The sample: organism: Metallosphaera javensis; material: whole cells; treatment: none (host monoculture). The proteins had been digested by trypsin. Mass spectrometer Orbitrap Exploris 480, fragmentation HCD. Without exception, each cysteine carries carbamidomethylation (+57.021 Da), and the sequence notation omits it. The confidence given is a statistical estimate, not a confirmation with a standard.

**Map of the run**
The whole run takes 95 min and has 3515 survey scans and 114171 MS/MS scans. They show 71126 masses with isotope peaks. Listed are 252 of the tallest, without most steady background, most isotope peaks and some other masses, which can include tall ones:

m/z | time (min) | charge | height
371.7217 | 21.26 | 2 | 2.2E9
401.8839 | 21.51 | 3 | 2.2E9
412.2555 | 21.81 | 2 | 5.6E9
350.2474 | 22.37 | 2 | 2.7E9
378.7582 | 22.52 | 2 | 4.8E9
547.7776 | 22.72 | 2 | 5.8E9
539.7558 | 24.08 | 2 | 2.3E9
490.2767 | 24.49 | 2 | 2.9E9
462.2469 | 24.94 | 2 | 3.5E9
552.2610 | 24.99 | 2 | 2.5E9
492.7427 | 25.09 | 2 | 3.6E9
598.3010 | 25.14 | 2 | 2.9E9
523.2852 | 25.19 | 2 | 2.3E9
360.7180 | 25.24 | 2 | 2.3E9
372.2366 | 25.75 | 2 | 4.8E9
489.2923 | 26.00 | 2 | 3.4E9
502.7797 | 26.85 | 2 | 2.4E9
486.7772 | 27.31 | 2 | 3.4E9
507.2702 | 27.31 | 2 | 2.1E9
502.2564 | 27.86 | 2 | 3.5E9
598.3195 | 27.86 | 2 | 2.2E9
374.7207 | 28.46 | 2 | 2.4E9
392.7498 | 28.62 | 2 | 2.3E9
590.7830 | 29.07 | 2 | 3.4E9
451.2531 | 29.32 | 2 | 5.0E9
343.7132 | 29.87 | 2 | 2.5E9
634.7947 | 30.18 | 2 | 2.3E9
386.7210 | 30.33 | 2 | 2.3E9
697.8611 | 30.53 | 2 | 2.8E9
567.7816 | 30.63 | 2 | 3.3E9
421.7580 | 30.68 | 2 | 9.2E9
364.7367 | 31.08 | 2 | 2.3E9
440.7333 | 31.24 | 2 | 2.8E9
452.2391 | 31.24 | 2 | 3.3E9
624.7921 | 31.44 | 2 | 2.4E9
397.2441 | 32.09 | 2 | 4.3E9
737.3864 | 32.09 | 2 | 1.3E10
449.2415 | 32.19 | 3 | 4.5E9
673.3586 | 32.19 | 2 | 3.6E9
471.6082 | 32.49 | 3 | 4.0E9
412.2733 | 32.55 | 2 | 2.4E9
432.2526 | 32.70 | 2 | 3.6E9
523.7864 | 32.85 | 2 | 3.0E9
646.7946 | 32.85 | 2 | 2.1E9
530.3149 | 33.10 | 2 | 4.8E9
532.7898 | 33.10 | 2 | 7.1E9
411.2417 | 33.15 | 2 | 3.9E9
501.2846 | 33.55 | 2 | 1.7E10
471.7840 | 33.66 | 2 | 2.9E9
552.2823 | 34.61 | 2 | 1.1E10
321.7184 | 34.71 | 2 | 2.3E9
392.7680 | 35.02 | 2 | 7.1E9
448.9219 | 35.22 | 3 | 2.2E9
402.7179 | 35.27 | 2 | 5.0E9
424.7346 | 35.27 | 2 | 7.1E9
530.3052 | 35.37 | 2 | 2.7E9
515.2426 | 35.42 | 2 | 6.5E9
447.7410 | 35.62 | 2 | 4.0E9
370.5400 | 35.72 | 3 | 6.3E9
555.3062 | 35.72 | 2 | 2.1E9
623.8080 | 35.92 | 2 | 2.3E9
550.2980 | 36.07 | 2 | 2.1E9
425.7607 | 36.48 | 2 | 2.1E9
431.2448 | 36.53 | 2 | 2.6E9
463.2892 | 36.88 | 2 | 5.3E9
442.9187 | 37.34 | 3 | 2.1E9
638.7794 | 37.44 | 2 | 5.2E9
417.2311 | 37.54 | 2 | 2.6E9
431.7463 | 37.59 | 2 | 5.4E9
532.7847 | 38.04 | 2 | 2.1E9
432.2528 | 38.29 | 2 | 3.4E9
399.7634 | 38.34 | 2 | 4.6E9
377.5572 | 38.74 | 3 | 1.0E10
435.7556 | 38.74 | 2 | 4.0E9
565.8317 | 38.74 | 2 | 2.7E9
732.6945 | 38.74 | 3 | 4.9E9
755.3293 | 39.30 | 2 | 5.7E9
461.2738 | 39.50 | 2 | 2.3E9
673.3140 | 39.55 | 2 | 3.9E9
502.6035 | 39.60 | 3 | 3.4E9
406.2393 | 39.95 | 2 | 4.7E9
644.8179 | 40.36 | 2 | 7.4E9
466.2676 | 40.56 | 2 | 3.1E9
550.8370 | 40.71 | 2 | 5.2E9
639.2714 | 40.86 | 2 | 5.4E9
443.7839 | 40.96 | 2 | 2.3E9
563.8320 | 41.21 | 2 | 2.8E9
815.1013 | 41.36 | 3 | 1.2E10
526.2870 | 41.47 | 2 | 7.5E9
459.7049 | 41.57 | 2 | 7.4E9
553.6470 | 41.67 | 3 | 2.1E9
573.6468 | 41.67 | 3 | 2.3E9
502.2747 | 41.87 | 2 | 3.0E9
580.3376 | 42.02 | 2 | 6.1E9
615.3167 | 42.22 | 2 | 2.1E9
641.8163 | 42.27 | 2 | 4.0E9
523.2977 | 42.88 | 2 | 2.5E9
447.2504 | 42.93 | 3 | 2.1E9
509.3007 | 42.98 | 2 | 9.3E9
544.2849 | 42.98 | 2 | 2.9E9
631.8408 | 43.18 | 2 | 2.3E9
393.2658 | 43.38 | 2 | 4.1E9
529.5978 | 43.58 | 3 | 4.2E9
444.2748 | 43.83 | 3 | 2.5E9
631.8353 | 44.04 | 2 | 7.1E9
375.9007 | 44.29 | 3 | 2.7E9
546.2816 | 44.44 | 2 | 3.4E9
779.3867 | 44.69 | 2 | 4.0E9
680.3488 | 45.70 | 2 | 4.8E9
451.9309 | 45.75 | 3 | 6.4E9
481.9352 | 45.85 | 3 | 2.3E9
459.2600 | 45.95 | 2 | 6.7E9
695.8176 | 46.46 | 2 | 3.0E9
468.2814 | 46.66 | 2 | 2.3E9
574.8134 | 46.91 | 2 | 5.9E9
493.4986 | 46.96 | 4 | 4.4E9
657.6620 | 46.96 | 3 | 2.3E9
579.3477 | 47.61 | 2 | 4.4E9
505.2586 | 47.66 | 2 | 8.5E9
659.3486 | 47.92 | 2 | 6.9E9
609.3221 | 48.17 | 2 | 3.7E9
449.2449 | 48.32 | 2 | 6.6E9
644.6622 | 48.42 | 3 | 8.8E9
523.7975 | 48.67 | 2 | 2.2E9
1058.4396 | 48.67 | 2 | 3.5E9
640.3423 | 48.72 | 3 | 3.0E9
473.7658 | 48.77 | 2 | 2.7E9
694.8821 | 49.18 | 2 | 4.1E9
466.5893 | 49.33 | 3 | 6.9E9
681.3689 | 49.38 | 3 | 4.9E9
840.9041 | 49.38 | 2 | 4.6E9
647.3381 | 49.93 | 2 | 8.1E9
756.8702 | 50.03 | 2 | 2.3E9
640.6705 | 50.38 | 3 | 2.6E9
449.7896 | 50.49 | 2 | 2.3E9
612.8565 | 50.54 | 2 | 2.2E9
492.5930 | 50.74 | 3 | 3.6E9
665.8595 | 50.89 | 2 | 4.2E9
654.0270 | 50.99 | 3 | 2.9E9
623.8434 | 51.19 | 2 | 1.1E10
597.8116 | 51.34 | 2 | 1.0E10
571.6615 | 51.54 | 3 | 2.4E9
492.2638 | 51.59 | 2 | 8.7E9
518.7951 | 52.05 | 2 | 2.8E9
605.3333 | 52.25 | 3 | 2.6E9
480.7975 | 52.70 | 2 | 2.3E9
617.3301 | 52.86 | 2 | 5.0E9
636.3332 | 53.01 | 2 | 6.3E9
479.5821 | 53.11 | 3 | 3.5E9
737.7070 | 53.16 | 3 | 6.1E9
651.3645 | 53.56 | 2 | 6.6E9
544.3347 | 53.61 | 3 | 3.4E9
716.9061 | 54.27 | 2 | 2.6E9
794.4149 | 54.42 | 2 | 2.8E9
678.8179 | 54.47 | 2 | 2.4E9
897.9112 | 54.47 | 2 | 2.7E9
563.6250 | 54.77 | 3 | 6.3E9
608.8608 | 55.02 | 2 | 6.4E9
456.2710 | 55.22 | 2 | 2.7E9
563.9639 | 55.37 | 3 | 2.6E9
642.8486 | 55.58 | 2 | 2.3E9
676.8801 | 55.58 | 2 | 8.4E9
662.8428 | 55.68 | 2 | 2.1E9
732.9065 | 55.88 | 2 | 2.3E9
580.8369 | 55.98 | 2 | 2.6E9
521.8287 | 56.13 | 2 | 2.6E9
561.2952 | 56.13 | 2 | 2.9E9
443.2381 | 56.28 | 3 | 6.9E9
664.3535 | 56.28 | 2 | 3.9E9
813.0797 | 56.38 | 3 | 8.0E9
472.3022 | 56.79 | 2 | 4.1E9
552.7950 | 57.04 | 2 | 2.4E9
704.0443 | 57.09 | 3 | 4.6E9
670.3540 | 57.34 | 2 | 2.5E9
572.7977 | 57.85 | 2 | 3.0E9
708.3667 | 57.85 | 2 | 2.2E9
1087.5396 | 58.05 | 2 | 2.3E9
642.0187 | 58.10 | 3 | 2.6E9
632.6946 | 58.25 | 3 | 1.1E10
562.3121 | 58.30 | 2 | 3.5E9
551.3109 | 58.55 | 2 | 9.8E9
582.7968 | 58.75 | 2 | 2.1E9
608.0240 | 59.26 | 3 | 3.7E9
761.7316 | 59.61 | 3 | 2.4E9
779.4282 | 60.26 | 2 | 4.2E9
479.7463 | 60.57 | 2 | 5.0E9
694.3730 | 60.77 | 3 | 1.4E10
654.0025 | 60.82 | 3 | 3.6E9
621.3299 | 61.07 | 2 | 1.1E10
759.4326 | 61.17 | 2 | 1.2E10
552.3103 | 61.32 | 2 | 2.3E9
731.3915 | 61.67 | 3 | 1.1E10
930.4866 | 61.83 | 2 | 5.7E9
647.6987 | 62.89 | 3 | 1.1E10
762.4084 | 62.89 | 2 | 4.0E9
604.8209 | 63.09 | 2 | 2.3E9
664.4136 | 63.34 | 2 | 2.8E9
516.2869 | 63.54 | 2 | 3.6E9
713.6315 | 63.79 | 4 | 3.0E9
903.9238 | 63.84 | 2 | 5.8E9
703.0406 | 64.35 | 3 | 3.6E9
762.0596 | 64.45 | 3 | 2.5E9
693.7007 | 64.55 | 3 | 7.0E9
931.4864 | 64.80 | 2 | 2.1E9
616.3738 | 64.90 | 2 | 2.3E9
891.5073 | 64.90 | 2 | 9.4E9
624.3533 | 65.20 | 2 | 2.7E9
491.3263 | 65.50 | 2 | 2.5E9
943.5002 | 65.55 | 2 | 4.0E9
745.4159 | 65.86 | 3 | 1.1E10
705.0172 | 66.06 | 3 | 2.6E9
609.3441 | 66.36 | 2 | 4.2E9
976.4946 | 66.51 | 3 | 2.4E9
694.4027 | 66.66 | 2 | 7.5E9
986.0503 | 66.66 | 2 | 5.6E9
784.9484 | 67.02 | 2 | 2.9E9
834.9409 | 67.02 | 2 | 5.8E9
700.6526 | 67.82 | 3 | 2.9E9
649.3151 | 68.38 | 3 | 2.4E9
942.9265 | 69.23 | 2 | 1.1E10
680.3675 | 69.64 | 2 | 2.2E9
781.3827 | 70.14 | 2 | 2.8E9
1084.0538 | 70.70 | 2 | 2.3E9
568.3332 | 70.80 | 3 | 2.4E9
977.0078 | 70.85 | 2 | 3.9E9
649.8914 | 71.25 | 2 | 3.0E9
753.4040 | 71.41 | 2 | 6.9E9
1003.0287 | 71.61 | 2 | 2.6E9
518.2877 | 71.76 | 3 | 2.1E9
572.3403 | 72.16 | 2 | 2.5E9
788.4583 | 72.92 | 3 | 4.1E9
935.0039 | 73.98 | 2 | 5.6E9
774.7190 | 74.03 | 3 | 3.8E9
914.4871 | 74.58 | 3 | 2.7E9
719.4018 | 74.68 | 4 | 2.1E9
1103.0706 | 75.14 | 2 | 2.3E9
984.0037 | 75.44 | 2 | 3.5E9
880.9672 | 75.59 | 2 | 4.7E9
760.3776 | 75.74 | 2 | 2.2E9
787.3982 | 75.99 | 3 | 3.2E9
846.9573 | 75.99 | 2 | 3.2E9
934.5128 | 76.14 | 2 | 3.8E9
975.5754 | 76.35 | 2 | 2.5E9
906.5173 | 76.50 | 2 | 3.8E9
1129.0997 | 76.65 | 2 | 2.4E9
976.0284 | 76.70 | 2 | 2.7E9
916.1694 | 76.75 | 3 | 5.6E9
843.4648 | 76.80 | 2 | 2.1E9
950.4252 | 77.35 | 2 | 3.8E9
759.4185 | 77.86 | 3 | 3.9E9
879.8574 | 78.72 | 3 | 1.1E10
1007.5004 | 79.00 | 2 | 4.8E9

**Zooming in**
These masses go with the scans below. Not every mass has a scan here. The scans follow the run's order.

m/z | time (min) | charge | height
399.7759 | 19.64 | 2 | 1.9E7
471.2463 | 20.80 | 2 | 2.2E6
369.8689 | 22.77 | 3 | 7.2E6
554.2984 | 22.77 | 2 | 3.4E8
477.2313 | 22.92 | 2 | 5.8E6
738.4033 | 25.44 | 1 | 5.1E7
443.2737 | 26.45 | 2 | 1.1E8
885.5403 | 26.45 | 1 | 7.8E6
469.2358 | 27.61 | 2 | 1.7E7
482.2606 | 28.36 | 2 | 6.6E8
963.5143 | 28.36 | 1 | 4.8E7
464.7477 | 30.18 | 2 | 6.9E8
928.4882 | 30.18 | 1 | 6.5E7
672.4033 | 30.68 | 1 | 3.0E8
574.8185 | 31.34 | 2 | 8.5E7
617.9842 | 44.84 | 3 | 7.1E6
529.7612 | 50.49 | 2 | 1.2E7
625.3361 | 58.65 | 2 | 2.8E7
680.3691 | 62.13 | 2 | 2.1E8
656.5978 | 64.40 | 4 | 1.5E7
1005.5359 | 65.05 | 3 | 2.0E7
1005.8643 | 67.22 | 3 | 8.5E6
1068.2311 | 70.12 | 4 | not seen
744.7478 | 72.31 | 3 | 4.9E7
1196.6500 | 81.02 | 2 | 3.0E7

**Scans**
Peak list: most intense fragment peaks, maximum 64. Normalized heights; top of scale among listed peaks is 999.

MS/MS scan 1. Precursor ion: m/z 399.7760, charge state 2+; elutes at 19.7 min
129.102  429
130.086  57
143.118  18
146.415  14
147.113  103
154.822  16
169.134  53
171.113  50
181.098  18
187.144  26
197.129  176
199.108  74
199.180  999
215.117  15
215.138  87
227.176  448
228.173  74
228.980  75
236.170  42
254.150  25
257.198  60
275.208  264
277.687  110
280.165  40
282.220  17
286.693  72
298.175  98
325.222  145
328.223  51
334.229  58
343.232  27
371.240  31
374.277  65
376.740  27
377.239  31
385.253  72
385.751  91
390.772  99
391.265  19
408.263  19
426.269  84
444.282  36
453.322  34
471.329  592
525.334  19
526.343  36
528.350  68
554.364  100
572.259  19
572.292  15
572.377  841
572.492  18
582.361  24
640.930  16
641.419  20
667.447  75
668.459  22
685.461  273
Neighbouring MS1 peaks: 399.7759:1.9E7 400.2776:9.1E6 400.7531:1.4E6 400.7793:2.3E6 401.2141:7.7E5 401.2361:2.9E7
Peak assignments:
  147.113 y1 +K
  275.208 y2 +K
  374.277 y3 +V
  471.329 y4 +P
  236.170 y4^2
  572.377 y5 +T
  286.693 y5^2
  685.461 y6 +L
  343.232 y6^2
  227.176 b2 +LL
  328.223 b3 +T
  129.102 y1-H2O
  130.086 y1-NH3
  257.198 y2-H2O
  453.322 y4-H2O
  554.364 y5-H2O
  277.687 y5-H2O^2
  667.447 y6-H2O
  334.229 y6-H2O^2
  199.180 a2
  390.772 prec-H2O^2
  391.265 prec-NH3^2
  169.134 internal PV-CO
  171.113 internal TP-CO
  181.098 internal TP-H2O
  187.144 internal LT-CO
  197.129 internal PV
  199.108 internal TP
  215.138 internal LT
  228.173 internal VK
  280.165 internal TPV-H2O
  298.175 internal TPV
  325.222 internal PVK
  426.269 internal TPVK
Call: LLTPVKK (high, 90%)

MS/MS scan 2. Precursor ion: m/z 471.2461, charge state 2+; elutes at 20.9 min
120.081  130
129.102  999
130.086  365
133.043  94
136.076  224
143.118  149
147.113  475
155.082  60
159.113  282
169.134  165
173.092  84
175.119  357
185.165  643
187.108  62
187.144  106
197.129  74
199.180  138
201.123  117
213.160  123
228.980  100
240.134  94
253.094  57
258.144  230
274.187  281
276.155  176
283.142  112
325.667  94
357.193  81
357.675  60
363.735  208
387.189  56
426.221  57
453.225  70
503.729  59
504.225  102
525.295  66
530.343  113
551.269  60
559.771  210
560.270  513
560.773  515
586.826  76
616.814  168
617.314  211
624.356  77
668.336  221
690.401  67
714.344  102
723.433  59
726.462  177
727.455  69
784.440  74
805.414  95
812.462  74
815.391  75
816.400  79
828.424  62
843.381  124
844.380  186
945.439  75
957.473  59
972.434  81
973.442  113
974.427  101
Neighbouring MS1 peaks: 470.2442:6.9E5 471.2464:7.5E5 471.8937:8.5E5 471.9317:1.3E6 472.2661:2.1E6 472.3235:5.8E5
Peak assignments:
  147.113 y1 +K
  357.193 y6^2
  129.102 y1-H2O
  130.086 y1-NH3
  201.123 a2
Call: DIHQVAMK (high, 85%) / something unlisted (very low, 15%)

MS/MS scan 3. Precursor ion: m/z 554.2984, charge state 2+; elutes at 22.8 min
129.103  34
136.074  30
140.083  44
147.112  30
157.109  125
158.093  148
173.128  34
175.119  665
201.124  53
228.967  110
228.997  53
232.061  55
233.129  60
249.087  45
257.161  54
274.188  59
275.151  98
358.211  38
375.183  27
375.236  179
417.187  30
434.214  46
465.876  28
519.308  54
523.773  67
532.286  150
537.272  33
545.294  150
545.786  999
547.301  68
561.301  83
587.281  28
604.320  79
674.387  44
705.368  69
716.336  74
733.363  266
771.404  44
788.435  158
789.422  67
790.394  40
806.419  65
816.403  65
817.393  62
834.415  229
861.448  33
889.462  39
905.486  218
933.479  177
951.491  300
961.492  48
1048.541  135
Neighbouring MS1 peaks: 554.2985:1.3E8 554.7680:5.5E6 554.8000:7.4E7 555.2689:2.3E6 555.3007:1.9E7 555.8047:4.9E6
Peak assignments:
  175.119 y1 +R
  274.188 y2 +V
  375.236 y3 +T
  561.301 y5 +GE
  674.387 y6 +I
  788.435 y7 +N
  951.491 y8 +Y
  434.214 b3 +RYN
  547.301 b4 +I
  604.320 b5 +G
  733.363 b6 +E
  834.415 b7 +T
  933.479 b8 +V
  157.109 y1-H2O
  158.093 y1-NH3
  257.161 y2-NH3
  358.211 y3-NH3
  771.404 y7-NH3
  417.187 b3-NH3
  716.336 b6-NH3
  816.403 b7-H2O
  817.393 b7-NH3
  519.308 a4
  705.368 a6
  806.419 a7
  905.486 a8
  545.294 prec-H2O^2
  545.786 prec-NH3^2
  173.128 internal TV-CO
  201.124 internal TV
  136.074 imm(Y)
Call: RYNIGETVR (very high, 99%)

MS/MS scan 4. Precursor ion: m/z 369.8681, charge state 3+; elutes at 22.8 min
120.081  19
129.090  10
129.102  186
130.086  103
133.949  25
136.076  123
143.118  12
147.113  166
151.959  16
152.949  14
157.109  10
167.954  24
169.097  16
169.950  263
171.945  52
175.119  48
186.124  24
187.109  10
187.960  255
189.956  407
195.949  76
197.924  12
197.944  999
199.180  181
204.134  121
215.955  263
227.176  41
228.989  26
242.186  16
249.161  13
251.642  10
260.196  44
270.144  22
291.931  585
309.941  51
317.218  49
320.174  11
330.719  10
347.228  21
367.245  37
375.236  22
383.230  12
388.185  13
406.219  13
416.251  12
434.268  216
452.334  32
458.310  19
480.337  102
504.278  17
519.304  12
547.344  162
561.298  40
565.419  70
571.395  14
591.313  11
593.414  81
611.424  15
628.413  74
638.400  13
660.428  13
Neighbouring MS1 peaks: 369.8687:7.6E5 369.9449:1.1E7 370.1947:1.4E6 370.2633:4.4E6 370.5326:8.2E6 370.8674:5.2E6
Same neutral mass as scan 3, in a different charge state and at about the same time. Shared peaks include that scan's y1, y3 and y5.
Peak assignments:
  175.119 y1 +R
  375.236 y3 +TV
  504.278 y4 +E
  561.298 y5 +G
  320.174 b2 +RY
  157.109 y1-H2O
  406.219 a3
  136.076 imm(Y)
Call: RYNIGETVR (high, 90%)

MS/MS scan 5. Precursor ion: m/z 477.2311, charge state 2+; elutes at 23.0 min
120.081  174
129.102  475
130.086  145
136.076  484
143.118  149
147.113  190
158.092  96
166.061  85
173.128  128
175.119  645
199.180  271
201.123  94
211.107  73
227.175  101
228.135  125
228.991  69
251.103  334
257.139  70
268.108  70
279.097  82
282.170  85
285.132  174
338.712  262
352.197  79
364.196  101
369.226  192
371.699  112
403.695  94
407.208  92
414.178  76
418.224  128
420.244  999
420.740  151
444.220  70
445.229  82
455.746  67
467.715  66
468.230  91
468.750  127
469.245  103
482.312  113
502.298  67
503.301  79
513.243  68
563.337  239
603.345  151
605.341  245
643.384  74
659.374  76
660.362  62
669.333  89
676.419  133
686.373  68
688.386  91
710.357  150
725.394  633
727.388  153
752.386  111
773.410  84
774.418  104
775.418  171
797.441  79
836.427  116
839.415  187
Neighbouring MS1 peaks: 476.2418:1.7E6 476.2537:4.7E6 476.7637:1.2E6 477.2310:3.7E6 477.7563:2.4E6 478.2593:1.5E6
Peak assignments:
  147.113 y1 +K
  669.333 y5
  403.695 y6^2 +H
  285.132 b2 +FH
  414.178 b3 +E
  513.243 b4 +V
  129.102 y1-H2O
  130.086 y1-NH3
  371.699 y6-CH4SO^2
  257.139 a2
  445.229 prec-CH4SO^2
  468.230 prec-H2O^2
  120.081 imm(F)
Call: FHEVFM[Oxidation]K (high, 90%)

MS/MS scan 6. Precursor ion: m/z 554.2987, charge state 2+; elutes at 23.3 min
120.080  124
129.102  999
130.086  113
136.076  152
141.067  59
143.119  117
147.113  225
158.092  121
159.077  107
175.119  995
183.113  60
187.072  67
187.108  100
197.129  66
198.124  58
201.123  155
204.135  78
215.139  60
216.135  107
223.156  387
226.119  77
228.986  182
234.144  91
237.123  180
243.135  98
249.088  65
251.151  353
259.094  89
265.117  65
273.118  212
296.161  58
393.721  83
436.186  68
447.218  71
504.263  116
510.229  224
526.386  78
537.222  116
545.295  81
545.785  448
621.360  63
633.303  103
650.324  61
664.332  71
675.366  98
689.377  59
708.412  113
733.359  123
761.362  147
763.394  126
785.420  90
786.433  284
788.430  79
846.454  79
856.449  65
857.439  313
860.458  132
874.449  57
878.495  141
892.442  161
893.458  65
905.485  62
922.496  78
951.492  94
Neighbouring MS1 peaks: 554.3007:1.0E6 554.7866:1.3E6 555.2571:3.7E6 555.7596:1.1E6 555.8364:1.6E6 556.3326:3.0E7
The same precursor as scan 3 and at about the same time. The peaks in common include that scan's b6, y1, y7 and y8.
Peak assignments:
  175.119 y1 +R
  788.430 y7
  951.492 y8 +Y
  733.359 b6
  158.092 y1-NH3
  545.295 prec-H2O^2
  545.785 prec-NH3^2
  136.076 imm(Y)
Call: RYNIGETVR (high, 85%) / something unlisted (very low, 15%)

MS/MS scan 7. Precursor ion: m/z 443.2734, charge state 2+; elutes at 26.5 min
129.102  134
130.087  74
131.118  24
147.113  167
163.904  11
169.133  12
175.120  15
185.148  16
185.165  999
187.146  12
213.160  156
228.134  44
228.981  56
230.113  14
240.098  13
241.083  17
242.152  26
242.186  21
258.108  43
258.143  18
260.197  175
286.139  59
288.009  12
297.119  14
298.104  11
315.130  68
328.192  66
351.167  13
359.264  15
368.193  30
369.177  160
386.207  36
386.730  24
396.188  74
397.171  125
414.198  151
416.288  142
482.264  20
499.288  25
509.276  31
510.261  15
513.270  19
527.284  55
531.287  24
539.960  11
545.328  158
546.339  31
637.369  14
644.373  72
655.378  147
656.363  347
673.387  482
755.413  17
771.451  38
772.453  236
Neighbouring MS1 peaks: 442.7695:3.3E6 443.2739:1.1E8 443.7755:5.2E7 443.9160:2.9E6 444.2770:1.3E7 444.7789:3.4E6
Peak assignments:
  147.113 y1 +K
  260.197 y2 +I
  359.264 y3 +V
  416.288 y4 +G
  545.328 y5 +E
  673.387 y6 +Q
  772.453 y7 +V
  386.730 y7^2
  213.160 b2 +LV
  527.284 b5 +QEG
  129.102 y1-H2O
  130.087 y1-NH3
  242.186 y2-H2O
  655.378 y6-H2O
  656.363 y6-NH3
  328.192 y6-H2O^2
  509.276 b5-H2O
  510.261 b5-NH3
  185.165 a2
  499.288 a5
  228.134 internal VQ
  230.113 internal QE-CO
  240.098 internal QE-H2O
  258.108 internal QE
  286.139 internal EGV
  297.119 internal QEG-H2O
  315.130 internal QEG
  414.198 internal VQEG
Call: LVQEGVIK (very high, 99%)

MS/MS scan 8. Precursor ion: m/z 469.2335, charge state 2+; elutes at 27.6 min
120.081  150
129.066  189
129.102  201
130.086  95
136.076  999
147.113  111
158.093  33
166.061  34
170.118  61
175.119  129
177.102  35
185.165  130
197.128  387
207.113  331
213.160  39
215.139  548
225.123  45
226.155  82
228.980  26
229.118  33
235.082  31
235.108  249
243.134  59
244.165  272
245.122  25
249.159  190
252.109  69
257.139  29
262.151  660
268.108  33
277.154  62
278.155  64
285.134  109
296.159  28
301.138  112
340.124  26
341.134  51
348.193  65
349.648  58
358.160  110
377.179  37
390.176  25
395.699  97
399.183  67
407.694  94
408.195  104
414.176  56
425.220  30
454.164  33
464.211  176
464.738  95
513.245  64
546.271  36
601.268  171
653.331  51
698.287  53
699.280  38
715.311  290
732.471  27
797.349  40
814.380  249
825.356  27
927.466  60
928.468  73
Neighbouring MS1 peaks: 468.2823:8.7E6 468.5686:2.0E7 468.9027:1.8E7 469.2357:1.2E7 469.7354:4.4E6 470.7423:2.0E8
Relative to scan 5, the neutral mass is about 16.00 Da lighter. Shared peaks include scan 5's b2, b3, b4 and y1. Moved by the same mass, divided by the ion's charge: that scan's y5 to 653.331, y6^2 to 395.699.
Peak assignments:
  147.113 y1 +K
  278.155 y2 +M
  425.220 y3 +F
  653.331 y5 +EV
  395.699 y6^2 +H
  285.134 b2 +FH
  414.176 b3 +E
  513.245 b4 +V
  129.102 y1-H2O
  130.086 y1-NH3
  408.195 y3-NH3
  257.139 a2
  120.081 imm(F)
Call: FHEVFMK (high, 90%)

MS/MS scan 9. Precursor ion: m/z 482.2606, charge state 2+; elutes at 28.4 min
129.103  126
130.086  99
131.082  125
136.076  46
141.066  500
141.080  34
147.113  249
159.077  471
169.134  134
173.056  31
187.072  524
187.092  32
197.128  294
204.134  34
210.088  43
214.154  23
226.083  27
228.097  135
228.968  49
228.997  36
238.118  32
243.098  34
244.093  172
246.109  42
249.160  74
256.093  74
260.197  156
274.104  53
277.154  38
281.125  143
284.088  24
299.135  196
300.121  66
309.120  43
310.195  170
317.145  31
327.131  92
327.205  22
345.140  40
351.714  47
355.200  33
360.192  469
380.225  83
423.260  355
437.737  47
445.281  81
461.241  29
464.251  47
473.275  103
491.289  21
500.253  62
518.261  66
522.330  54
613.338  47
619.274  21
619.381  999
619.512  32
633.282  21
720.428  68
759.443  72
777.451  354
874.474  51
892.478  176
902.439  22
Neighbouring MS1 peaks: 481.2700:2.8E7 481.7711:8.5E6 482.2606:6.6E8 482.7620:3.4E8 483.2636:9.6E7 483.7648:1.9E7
Peak assignments:
  147.113 y1 +K
  260.197 y2 +I
  423.260 y3 +Y
  522.330 y4 +V
  619.381 y5 +P
  310.195 y5^2
  720.428 y6 +T
  777.451 y7 +G
  892.478 y8 +D
  187.072 b2 +AD
  244.093 b3 +G
  345.140 b4 +T
  129.103 y1-H2O
  130.086 y1-NH3
  351.714 y6-H2O^2
  759.443 y7-H2O
  380.225 y7-H2O^2
  874.474 y8-H2O
  437.737 y8-H2O^2
  226.083 b3-H2O
  327.131 b4-H2O
  159.077 a2
  317.145 a4
  169.134 internal PV-CO
  173.056 internal DG
  197.128 internal PV
  249.160 internal YI-CO
  256.093 internal DGT-H2O
  274.104 internal DGT
  277.154 internal YI
  355.200 internal GTPV
  360.192 internal PVY
  461.241 internal TPVY
  473.275 internal PVYI
  136.076 imm(Y)
Call: ADGTPVYIK (very high, 99%)

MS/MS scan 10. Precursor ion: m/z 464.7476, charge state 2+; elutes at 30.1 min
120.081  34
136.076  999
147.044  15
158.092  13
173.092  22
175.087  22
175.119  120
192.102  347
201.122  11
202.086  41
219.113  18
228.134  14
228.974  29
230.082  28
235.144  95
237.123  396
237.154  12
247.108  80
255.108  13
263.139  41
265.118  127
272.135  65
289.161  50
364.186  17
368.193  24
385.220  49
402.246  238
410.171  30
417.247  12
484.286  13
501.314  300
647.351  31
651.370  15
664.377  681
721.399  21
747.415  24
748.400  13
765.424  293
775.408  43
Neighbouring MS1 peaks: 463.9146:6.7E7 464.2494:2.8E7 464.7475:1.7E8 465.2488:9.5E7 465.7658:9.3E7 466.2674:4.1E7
Peak assignments:
  175.119 y1 +R
  289.161 y2 +N
  402.246 y3 +L
  501.314 y4 +V
  664.377 y5 +Y
  765.424 y6 +T
  265.118 b2 +YT
  158.092 y1-NH3
  272.135 y2-NH3
  385.220 y3-NH3
  484.286 y4-NH3
  647.351 y5-NH3
  747.415 y6-H2O
  748.400 y6-NH3
  247.108 b2-H2O
  410.171 b3-H2O
  237.123 a2
  228.134 internal LN
  235.144 internal YV-CO
  263.139 internal YV
  364.186 internal TYV
  136.076 imm(Y)
Call: YTYVLNR (very high, 99%)

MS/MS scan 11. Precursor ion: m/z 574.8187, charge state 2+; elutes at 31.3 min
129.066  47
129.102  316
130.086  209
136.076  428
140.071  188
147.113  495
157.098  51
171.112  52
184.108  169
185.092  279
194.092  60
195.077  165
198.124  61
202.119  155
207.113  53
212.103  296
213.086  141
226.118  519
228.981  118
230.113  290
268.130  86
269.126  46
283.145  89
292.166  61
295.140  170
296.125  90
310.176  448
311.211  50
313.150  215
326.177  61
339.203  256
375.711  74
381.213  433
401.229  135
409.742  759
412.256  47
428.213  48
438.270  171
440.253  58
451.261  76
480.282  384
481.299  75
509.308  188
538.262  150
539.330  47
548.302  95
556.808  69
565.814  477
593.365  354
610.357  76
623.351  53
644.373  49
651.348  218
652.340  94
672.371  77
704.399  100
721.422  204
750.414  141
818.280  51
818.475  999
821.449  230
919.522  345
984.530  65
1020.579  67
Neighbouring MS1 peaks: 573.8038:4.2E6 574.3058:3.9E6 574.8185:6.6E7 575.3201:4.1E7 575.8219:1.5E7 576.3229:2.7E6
Peak assignments:
  147.113 y1 +K
  310.176 y2 +Y
  381.213 y3 +A
  480.282 y4 +V
  593.365 y5 +I
  721.422 y6 +Q
  818.475 y7 +P
  409.742 y7^2
  919.522 y8 +T
  1020.579 y9 +T
  230.113 b2 +QT
  428.213 b4 +TP
  129.102 y1-H2O
  130.086 y1-NH3
  292.166 y2-H2O
  704.399 y6-NH3
  401.229 y7-NH3^2
  451.261 y8-H2O^2
  212.103 b2-H2O
  213.086 b2-NH3
  313.150 b3-H2O
  538.262 b5-H2O
  651.348 b6-H2O
  750.414 b7-H2O
  821.449 b8-H2O
  202.119 a2
  565.814 prec-H2O^2
  171.112 internal VA
  198.124 internal PQ-CO
  226.118 internal PQ
  339.203 internal PQI
  412.256 internal QIVA
  438.270 internal PQIV
  440.253 internal TPQI
  509.308 internal PQIVA
  672.371 internal PQIVAY
  136.076 imm(Y)
Call: QTTPQIVAYK (very high, 99%)

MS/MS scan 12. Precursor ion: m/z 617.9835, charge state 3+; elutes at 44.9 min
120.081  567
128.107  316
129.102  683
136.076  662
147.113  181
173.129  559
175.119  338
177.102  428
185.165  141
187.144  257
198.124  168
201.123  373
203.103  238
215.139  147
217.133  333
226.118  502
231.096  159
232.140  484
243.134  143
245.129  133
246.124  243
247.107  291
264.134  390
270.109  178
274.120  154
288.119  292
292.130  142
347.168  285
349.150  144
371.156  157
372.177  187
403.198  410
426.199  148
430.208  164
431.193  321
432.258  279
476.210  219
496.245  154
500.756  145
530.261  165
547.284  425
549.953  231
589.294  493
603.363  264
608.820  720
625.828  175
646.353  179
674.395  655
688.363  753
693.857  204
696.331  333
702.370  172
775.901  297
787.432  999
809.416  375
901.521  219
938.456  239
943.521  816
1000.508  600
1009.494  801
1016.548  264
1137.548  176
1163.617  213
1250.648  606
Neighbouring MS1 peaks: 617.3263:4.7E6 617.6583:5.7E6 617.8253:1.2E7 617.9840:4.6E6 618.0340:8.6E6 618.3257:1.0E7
Peak assignments:
  147.113 y1 +K
  432.258 y3 +ER
  1000.508 y8
  500.756 y8^2
  702.370 y11^2 +QFK
  775.901 y12^2 +F
  549.953 y13^3 +P
  129.102 y1-H2O
  693.857 y11-NH3^2
  177.102 a2
  120.081 imm(F)
Call: GFPFQFKPQDDLERK (high, 85%) / something unlisted (very low, 15%)
Further peaks fit a co-eluting peptide: VTDATISFDNIASVNRK (3+), giving b2 201.123, y6 674.395, y8 901.521, y9 1016.548, y10 1163.617, y11 1250.648

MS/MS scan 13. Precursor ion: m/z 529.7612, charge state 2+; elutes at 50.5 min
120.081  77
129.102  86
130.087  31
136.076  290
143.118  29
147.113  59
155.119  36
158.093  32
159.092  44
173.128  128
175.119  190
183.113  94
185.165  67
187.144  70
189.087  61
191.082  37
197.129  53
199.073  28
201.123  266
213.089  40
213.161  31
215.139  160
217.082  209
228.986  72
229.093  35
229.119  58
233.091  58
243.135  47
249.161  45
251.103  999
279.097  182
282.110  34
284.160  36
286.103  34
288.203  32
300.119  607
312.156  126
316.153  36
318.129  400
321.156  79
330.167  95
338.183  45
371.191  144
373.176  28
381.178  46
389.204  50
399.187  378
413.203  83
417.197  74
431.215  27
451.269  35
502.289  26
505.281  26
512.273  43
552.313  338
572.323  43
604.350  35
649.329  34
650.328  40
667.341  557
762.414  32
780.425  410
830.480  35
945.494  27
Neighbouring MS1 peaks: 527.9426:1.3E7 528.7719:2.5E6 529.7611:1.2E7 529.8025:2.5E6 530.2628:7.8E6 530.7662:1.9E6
Peak assignments:
  175.119 y1 +R
  338.183 y2 +Y
  451.269 y3 +L
  552.313 y4 +T
  667.341 y5 +D
  780.425 y6 +I
  279.097 b2 +DY
  158.093 y1-NH3
  321.156 y2-NH3
  649.329 y5-H2O
  762.414 y6-H2O
  251.103 a2
  187.144 internal TL-CO
  189.087 internal DT-CO
  197.129 internal TL-H2O
  199.073 internal DT-H2O
  201.123 internal ID-CO
  215.139 internal TL
  217.082 internal DT
  229.119 internal ID
  312.156 internal IDT-H2O
  330.167 internal IDT
  136.076 imm(Y)
Call: DYIDTLYR (very high, 99%)

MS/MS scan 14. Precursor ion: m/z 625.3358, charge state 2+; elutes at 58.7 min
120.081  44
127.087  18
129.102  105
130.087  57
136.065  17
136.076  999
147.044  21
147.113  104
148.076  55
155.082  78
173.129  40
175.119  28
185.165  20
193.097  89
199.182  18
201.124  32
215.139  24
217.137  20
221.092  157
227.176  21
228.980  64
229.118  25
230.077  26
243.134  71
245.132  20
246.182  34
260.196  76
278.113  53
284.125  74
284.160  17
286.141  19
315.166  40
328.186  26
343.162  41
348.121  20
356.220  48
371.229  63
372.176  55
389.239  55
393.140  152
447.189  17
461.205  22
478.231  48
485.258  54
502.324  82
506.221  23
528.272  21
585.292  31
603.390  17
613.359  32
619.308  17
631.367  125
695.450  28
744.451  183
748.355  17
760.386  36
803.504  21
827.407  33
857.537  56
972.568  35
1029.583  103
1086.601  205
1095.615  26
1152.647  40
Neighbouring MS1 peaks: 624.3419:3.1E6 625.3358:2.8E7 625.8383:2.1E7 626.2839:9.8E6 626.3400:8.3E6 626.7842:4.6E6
Peak assignments:
  147.113 y1 +K
  260.196 y2 +L
  389.239 y3 +E
  502.324 y4 +I
  631.367 y5 +E
  744.451 y6 +I
  857.537 y7 +I
  972.568 y8 +D
  1029.583 y9 +G
  1086.601 y10 +G
  221.092 b2 +YG
  278.113 b3 +G
  393.140 b4 +D
  506.221 b5 +I
  619.308 b6 +I
  748.355 b7 +E
  129.102 y1-H2O
  130.087 y1-NH3
  371.229 y3-H2O
  613.359 y5-H2O
  193.097 a2
  478.231 a5
  199.182 internal II-CO
  201.124 internal DI-CO
  215.139 internal IE-CO
  227.176 internal II
  229.118 internal DI
  230.077 internal GGD
  243.134 internal IE
  286.141 internal GDI
  343.162 internal GGDI
  356.220 internal IIE
  372.176 internal EIE
  485.258 internal IEIE
  136.076 imm(Y)
Call: YGGDIIEIELK (very high, 99%)

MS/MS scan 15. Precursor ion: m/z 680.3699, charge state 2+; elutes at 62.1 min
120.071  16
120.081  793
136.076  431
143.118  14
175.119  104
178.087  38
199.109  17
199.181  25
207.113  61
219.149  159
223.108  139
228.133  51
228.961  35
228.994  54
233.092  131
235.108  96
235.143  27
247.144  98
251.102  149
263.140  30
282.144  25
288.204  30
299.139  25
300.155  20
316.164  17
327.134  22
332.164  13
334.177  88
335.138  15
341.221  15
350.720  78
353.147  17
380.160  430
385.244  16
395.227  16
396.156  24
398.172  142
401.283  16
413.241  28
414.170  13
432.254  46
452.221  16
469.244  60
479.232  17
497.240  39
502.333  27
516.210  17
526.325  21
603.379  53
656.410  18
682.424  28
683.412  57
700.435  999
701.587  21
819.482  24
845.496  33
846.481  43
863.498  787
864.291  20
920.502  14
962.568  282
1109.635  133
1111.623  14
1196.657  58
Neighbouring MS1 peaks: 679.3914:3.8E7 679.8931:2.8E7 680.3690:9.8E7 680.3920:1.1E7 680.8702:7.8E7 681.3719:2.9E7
Peak assignments:
  175.119 y1 +R
  288.204 y2 +L
  401.283 y3 +I
  502.333 y4 +T
  603.379 y5 +T
  700.435 y6 +P
  350.720 y6^2
  863.498 y7 +Y
  432.254 y7^2
  962.568 y8 +V
  1109.635 y9 +F
  1196.657 y10 +S
  251.102 b2 +YS
  398.172 b3 +F
  497.240 b4 +V
  682.424 y6-H2O
  683.412 y6-NH3
  845.496 y7-H2O
  846.481 y7-NH3
  233.092 b2-H2O
  380.160 b3-H2O
  479.232 b4-H2O
  223.108 a2
  469.244 a4
  199.109 internal PT
  207.113 internal SF-CO
  219.149 internal FV-CO
  235.108 internal SF
  235.143 internal VY-CO
  247.144 internal FV
  263.140 internal VY
  282.144 internal PTT-H2O
  300.155 internal PTT
  316.164 internal SFV-H2O
  334.177 internal SFV
  413.241 internal PTTI
  526.325 internal PTTIL
  120.081 imm(F)
  136.076 imm(Y)
Call: YSFVYPTTILR (very high, 99%)

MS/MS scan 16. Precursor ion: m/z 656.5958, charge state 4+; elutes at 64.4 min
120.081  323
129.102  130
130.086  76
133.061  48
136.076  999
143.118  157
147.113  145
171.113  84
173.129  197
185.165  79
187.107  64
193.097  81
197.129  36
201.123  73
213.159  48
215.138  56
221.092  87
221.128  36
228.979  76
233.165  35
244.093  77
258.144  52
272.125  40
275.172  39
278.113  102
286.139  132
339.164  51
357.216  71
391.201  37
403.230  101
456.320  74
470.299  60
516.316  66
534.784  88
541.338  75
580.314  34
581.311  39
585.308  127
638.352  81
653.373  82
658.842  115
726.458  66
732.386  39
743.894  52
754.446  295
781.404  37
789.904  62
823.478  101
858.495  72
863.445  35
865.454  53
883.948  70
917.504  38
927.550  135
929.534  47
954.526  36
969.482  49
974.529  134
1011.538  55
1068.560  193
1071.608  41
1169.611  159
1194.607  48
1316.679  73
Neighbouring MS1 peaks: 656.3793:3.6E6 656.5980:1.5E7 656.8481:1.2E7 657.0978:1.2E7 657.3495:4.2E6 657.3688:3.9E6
Peak assignments:
  147.113 y1 +K
  275.172 y2 +Q
  403.230 y4 +GA
  516.316 y5 +L
  653.373 y6 +H
  823.478 y8 +GL
  954.526 y9 +M
  1011.538 y10 +G
  1068.560 y11 +G
  534.784 y11^2
  1169.611 y12 +T
  585.308 y12^2
  1316.679 y13 +F
  658.842 y13^2
  743.894 y15^2 +GL
  357.216 b3 +KDI
  470.299 b4 +I
  541.338 b5 +A
  754.446 b7 +NV
  917.504 b8 +Y
  974.529 b9 +G
  1194.607 b11 +YG
  129.102 y1-H2O
  130.086 y1-NH3
  258.144 y2-NH3
  638.352 b6-NH3
  143.118 internal GL-CO
  171.113 internal GL
  193.097 internal YG-CO
  221.092 internal YG
  278.113 internal GYG
  391.201 internal GYGL
  120.081 imm(F)
  136.076 imm(Y)
Call: KDIIANVYGYGLFTGGMGLHLGAQK (very high, 99%)

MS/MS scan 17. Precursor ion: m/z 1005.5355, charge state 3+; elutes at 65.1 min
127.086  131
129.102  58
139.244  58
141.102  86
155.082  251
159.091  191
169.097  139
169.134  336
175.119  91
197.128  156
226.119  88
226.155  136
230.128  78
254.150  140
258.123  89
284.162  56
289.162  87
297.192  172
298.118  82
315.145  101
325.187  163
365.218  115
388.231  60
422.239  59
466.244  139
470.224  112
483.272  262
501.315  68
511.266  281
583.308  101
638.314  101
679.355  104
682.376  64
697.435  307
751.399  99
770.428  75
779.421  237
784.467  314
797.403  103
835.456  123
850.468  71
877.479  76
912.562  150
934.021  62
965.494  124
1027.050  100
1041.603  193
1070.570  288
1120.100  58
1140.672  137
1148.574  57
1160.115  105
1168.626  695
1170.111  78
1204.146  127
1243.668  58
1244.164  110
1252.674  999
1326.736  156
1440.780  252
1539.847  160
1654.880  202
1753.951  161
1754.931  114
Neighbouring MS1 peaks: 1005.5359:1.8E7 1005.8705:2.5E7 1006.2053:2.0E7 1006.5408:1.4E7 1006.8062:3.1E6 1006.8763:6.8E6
Peak assignments:
  175.119 y1 +R
  289.162 y2 +N
  388.231 y3 +V
  501.315 y4 +L
  697.435 y6 +PV
  784.467 y7 +S
  912.562 y8 +K
  1041.603 y9 +E
  1140.672 y10 +V
  1326.736 y12 +GE
  1440.780 y13 +N
  1539.847 y14 +V
  770.428 y14^2
  1654.880 y15 +D
  1753.951 y16 +V
  877.479 y16^2
  934.021 y17^2 +I
  1027.050 y19^2 +GE
  1070.570 y20^2 +S
  1120.100 y21^2 +V
  1168.626 y22^2 +P
  1204.146 y23^2 +A
  1252.674 y24^2 +P
  258.123 b2 +WA
  315.145 b3 +G
  511.266 b5 +PV
  679.355 b7 +PA
  1148.574 b12
  1160.115 y22-NH3^2
  1244.164 y24-NH3^2
  230.128 a2
  483.272 a5
  127.086 internal GP-CO
  141.102 internal PA-CO
  155.082 internal GP
  169.097 internal PA
  169.134 internal PV-CO
  197.128 internal PV
  226.119 internal AGP
  254.150 internal GPV
  284.162 internal PVS
  325.187 internal AGPV
  365.218 internal PVPA
  470.224 internal PVSGE
  583.308 internal PVSGEI
  159.091 imm(W)
Call: WAGPVPAPVSGEIVDVNGEVEKSPVLVNR (very high, 99%)

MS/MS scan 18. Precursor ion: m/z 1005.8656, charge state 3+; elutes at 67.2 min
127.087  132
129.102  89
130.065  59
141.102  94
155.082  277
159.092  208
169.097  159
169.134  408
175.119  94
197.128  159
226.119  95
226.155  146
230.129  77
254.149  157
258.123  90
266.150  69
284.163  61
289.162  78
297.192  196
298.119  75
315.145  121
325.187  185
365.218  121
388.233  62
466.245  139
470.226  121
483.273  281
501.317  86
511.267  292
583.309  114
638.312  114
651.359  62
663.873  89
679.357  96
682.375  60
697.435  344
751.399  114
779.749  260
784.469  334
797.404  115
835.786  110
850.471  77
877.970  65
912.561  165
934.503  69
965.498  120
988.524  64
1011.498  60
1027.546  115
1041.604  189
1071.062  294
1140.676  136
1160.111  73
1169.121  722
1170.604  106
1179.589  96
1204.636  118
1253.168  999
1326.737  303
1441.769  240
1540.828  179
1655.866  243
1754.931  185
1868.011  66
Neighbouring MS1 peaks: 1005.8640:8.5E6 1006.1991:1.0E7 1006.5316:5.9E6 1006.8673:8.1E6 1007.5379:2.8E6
Relative to scan 17, the neutral mass is about 0.99 Da heavier. Shared peaks include that scan's y3, y4, y6, y7, y8, y9, y10 and y12. Shifted by that mass, divided by the ion's charge: scan 17's y13 to 1441.769, y14 to 1540.828, y15 to 1655.866, y16 to 1754.931, y16^2 to 877.970.
Peak assignments:
  175.119 y1 +R
  289.162 y2 +N
  388.233 y3 +V
  501.317 y4 +L
  697.435 y6 +PV
  784.469 y7 +S
  912.561 y8 +K
  1041.604 y9 +E
  1140.676 y10 +V
  1326.737 y12 +GE
  663.873 y12^2
  1441.769 y13 +N[Deamidated]
  1540.828 y14 +V
  1655.866 y15 +D
  1754.931 y16 +V
  877.970 y16^2
  1868.011 y17 +I
  934.503 y17^2
  1027.546 y19^2 +GE
  1071.062 y20^2 +S
  1169.121 y22^2 +PV
  1204.636 y23^2 +A
  1253.168 y24^2 +P
  258.123 b2 +WA
  315.145 b3 +G
  511.267 b5 +PV
  679.357 b7 +PA
  1160.111 y22-H2O^2
  230.129 a2
  483.273 a5
  651.359 a7
  127.087 internal GP-CO
  141.102 internal PA-CO
  155.082 internal GP
  169.097 internal PA
  169.134 internal PV-CO
  197.128 internal PV
  226.119 internal AGP
  254.149 internal GPV
  266.150 internal PAP
  284.163 internal PVS
  325.187 internal AGPV
  365.218 internal PVPA
  470.226 internal PVSGE
  583.309 internal PVSGEI
  159.092 imm(W)
Call: WAGPVPAPVSGEIVDVN[Deamidated]GEVEKSPVLVNR (very high, 99%)

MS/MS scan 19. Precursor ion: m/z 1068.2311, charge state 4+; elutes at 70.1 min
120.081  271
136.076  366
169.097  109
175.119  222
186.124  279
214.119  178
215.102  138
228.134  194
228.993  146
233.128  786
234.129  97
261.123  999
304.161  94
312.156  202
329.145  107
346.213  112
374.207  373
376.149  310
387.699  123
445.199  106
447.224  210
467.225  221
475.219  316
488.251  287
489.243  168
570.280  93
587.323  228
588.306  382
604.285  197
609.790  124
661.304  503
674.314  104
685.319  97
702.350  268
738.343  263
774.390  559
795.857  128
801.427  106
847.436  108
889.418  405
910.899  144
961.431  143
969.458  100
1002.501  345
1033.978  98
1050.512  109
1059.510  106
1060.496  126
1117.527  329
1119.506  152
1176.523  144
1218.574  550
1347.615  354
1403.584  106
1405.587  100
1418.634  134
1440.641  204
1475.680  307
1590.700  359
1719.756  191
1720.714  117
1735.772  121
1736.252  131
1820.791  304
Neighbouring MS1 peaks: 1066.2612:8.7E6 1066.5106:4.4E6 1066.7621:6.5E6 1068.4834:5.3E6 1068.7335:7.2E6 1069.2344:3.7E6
Peak assignments:
  175.119 y1 +R
  304.161 y2 +E
  467.225 y3 +Y
  604.285 y4 +H
  661.304 y5 +G
  774.390 y6 +L
  387.699 y6^2
  889.418 y7 +D
  1002.501 y8 +L
  1117.527 y9 +D
  1218.574 y10 +T
  609.790 y10^2
  1347.615 y11 +E
  674.314 y11^2
  1475.680 y13 +GA
  738.343 y13^2
  1590.700 y14 +D
  795.857 y14^2
  1719.756 y15 +E
  1820.791 y16 +T
  910.899 y16^2
  1033.978 y18^2 +FV
  1176.523 y21^2 +GEV
  1440.641 y25^2
  215.102 b2 +VD
  312.156 b3 +P
  475.219 b4 +Y
  588.306 b5 +I
  702.350 b6 +N
  685.319 b6-NH3
  969.458 b9-H2O
  447.224 a4
  186.124 internal NV-CO
  214.119 internal NV
  228.134 internal IN
  233.128 internal PY-CO
  261.123 internal PY
  329.145 internal NVD
  346.213 internal VFV
  374.207 internal PYI
  376.149 internal DPY
  488.251 internal PYIN
  587.323 internal PYINV
  120.081 imm(F)
  136.076 imm(Y)
  234.129 internal PY-CO+i
Call: VDPYINVDAGTMNPYMHGEVFVTEDGAETDLDLGHYER (very high, 99%)

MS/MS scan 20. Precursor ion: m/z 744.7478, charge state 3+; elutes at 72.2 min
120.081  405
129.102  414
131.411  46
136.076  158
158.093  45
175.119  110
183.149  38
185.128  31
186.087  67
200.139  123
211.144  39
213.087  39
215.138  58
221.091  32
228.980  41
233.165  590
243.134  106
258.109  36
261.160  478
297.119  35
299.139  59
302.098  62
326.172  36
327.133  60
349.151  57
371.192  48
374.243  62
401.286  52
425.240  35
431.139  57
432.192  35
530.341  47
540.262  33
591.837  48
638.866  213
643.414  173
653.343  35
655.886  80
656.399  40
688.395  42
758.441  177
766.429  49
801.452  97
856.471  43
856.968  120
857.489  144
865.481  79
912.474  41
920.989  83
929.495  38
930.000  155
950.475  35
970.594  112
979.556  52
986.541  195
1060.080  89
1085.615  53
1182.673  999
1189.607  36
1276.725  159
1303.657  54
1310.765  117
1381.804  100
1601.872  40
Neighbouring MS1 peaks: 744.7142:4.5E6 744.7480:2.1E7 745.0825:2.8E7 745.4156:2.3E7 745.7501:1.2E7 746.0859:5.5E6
Peak assignments:
  175.119 y1 +R
  401.286 y3 +LL
  643.414 y5 +LE
  758.441 y6 +D
  970.594 y8 +LV
  1085.615 y9 +D
  1182.673 y10 +P
  591.837 y10^2
  1310.765 y11 +K
  655.886 y11^2
  1381.804 y12 +A
  801.452 y14^2 +GY
  865.481 y15^2 +Q
  930.000 y16^2 +E
  986.541 y17^2 +L
  1060.080 y18^2 +F
  261.160 b2 +IF
  374.243 b3 +L
  158.093 y1-NH3
  856.471 y15-H2O^2
  856.968 y15-NH3^2
  920.989 y16-H2O^2
  233.165 a2
  200.139 internal AK
  213.087 internal PD
  215.138 internal LE-CO
  221.091 internal GY
  243.134 internal LE
  258.109 internal EQ
  326.172 internal PDL
  349.151 internal QGY
  371.192 internal LEQ
  425.240 internal PDLV
  120.081 imm(F)
  136.076 imm(Y)
Call: IFLEQGYAKPDLVDLELLR (very high, 99%)
Further peaks fit a co-eluting peptide: NAGGPYYLLSFMR (2+), giving b2 186.087, y4 540.262, y5 653.343, y6 766.429, y7 929.495, y9 1189.607, y11 1303.657

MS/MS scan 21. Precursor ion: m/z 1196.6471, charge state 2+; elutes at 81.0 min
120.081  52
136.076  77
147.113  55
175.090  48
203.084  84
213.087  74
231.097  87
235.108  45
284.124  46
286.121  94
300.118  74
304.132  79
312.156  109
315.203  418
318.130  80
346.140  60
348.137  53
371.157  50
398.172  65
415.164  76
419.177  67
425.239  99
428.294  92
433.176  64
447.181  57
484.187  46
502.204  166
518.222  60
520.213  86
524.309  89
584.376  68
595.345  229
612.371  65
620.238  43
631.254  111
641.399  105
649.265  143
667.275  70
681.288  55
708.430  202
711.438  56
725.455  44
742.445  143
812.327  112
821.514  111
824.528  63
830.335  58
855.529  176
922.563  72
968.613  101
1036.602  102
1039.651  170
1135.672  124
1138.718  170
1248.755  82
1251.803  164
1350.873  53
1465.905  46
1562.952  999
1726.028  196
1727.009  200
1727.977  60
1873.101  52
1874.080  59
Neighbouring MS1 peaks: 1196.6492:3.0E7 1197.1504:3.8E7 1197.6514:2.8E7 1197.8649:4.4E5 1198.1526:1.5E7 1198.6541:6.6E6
Peak assignments:
  147.113 y1 +K
  315.203 y3 +PA
  584.376 y6 +GVI
  641.399 y7 +G
  742.445 y8 +T
  855.529 y9 +L
  968.613 y10 +I
  1039.651 y11 +A
  1138.718 y12 +V
  1251.803 y13 +I
  1350.873 y14 +V
  1465.905 y15 +D
  1562.952 y16 +P
  1726.028 y17 +Y
  203.084 b2 +MA
  304.132 b3 +T
  433.176 b4 +E
  667.275 b6 +SF
  830.335 b7 +Y
  286.121 b3-H2O
  415.164 b4-H2O
  649.265 b6-H2O
  812.327 b7-H2O
  175.090 a2
  213.087 internal PD
  231.097 internal TE
  235.108 internal SF
  300.118 internal TES-H2O
  312.156 internal PDV
  318.130 internal TES
  398.172 internal SFY
  425.239 internal PDVI
  524.309 internal PDVIV
  595.345 internal PDVIVA
  120.081 imm(F)
  136.076 imm(Y)
Call: MATESFYPDVIVAILTGGVIPAK (very high, 99%)

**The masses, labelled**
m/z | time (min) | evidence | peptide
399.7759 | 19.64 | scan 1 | LLTPVKK
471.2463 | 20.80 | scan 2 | DIHQVAMK
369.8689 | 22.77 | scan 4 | RYNIGETVR
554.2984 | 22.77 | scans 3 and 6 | RYNIGETVR
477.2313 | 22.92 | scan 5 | FHEVFM[Oxidation]K
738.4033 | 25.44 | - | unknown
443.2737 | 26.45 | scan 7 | LVQEGVIK
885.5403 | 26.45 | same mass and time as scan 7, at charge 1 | LVQEGVIK
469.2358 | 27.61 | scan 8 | FHEVFMK
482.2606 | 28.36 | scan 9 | ADGTPVYIK
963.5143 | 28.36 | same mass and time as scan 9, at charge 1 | ADGTPVYIK
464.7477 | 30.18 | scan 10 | YTYVLNR
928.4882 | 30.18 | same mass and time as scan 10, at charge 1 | YTYVLNR
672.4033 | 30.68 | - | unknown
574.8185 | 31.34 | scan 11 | QTTPQIVAYK
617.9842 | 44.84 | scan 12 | GFPFQFKPQDDLERK
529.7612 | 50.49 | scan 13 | DYIDTLYR
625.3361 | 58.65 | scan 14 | YGGDIIEIELK
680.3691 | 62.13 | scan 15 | YSFVYPTTILR
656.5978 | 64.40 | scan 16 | KDIIANVYGYGLFTGGMGLHLGAQK
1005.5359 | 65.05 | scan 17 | WAGPVPAPVSGEIVDVNGEVEKSPVLVNR
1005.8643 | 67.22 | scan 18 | WAGPVPAPVSGEIVDVN[Deamidated]GEVEKSPVLVNR
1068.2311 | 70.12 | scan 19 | VDPYINVDAGTMNPYMHGEVFVTEDGAETDLDLGHYER
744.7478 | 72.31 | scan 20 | IFLEQGYAKPDLVDLELLR
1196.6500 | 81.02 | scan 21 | MATESFYPDVIVAILTGGVIPAK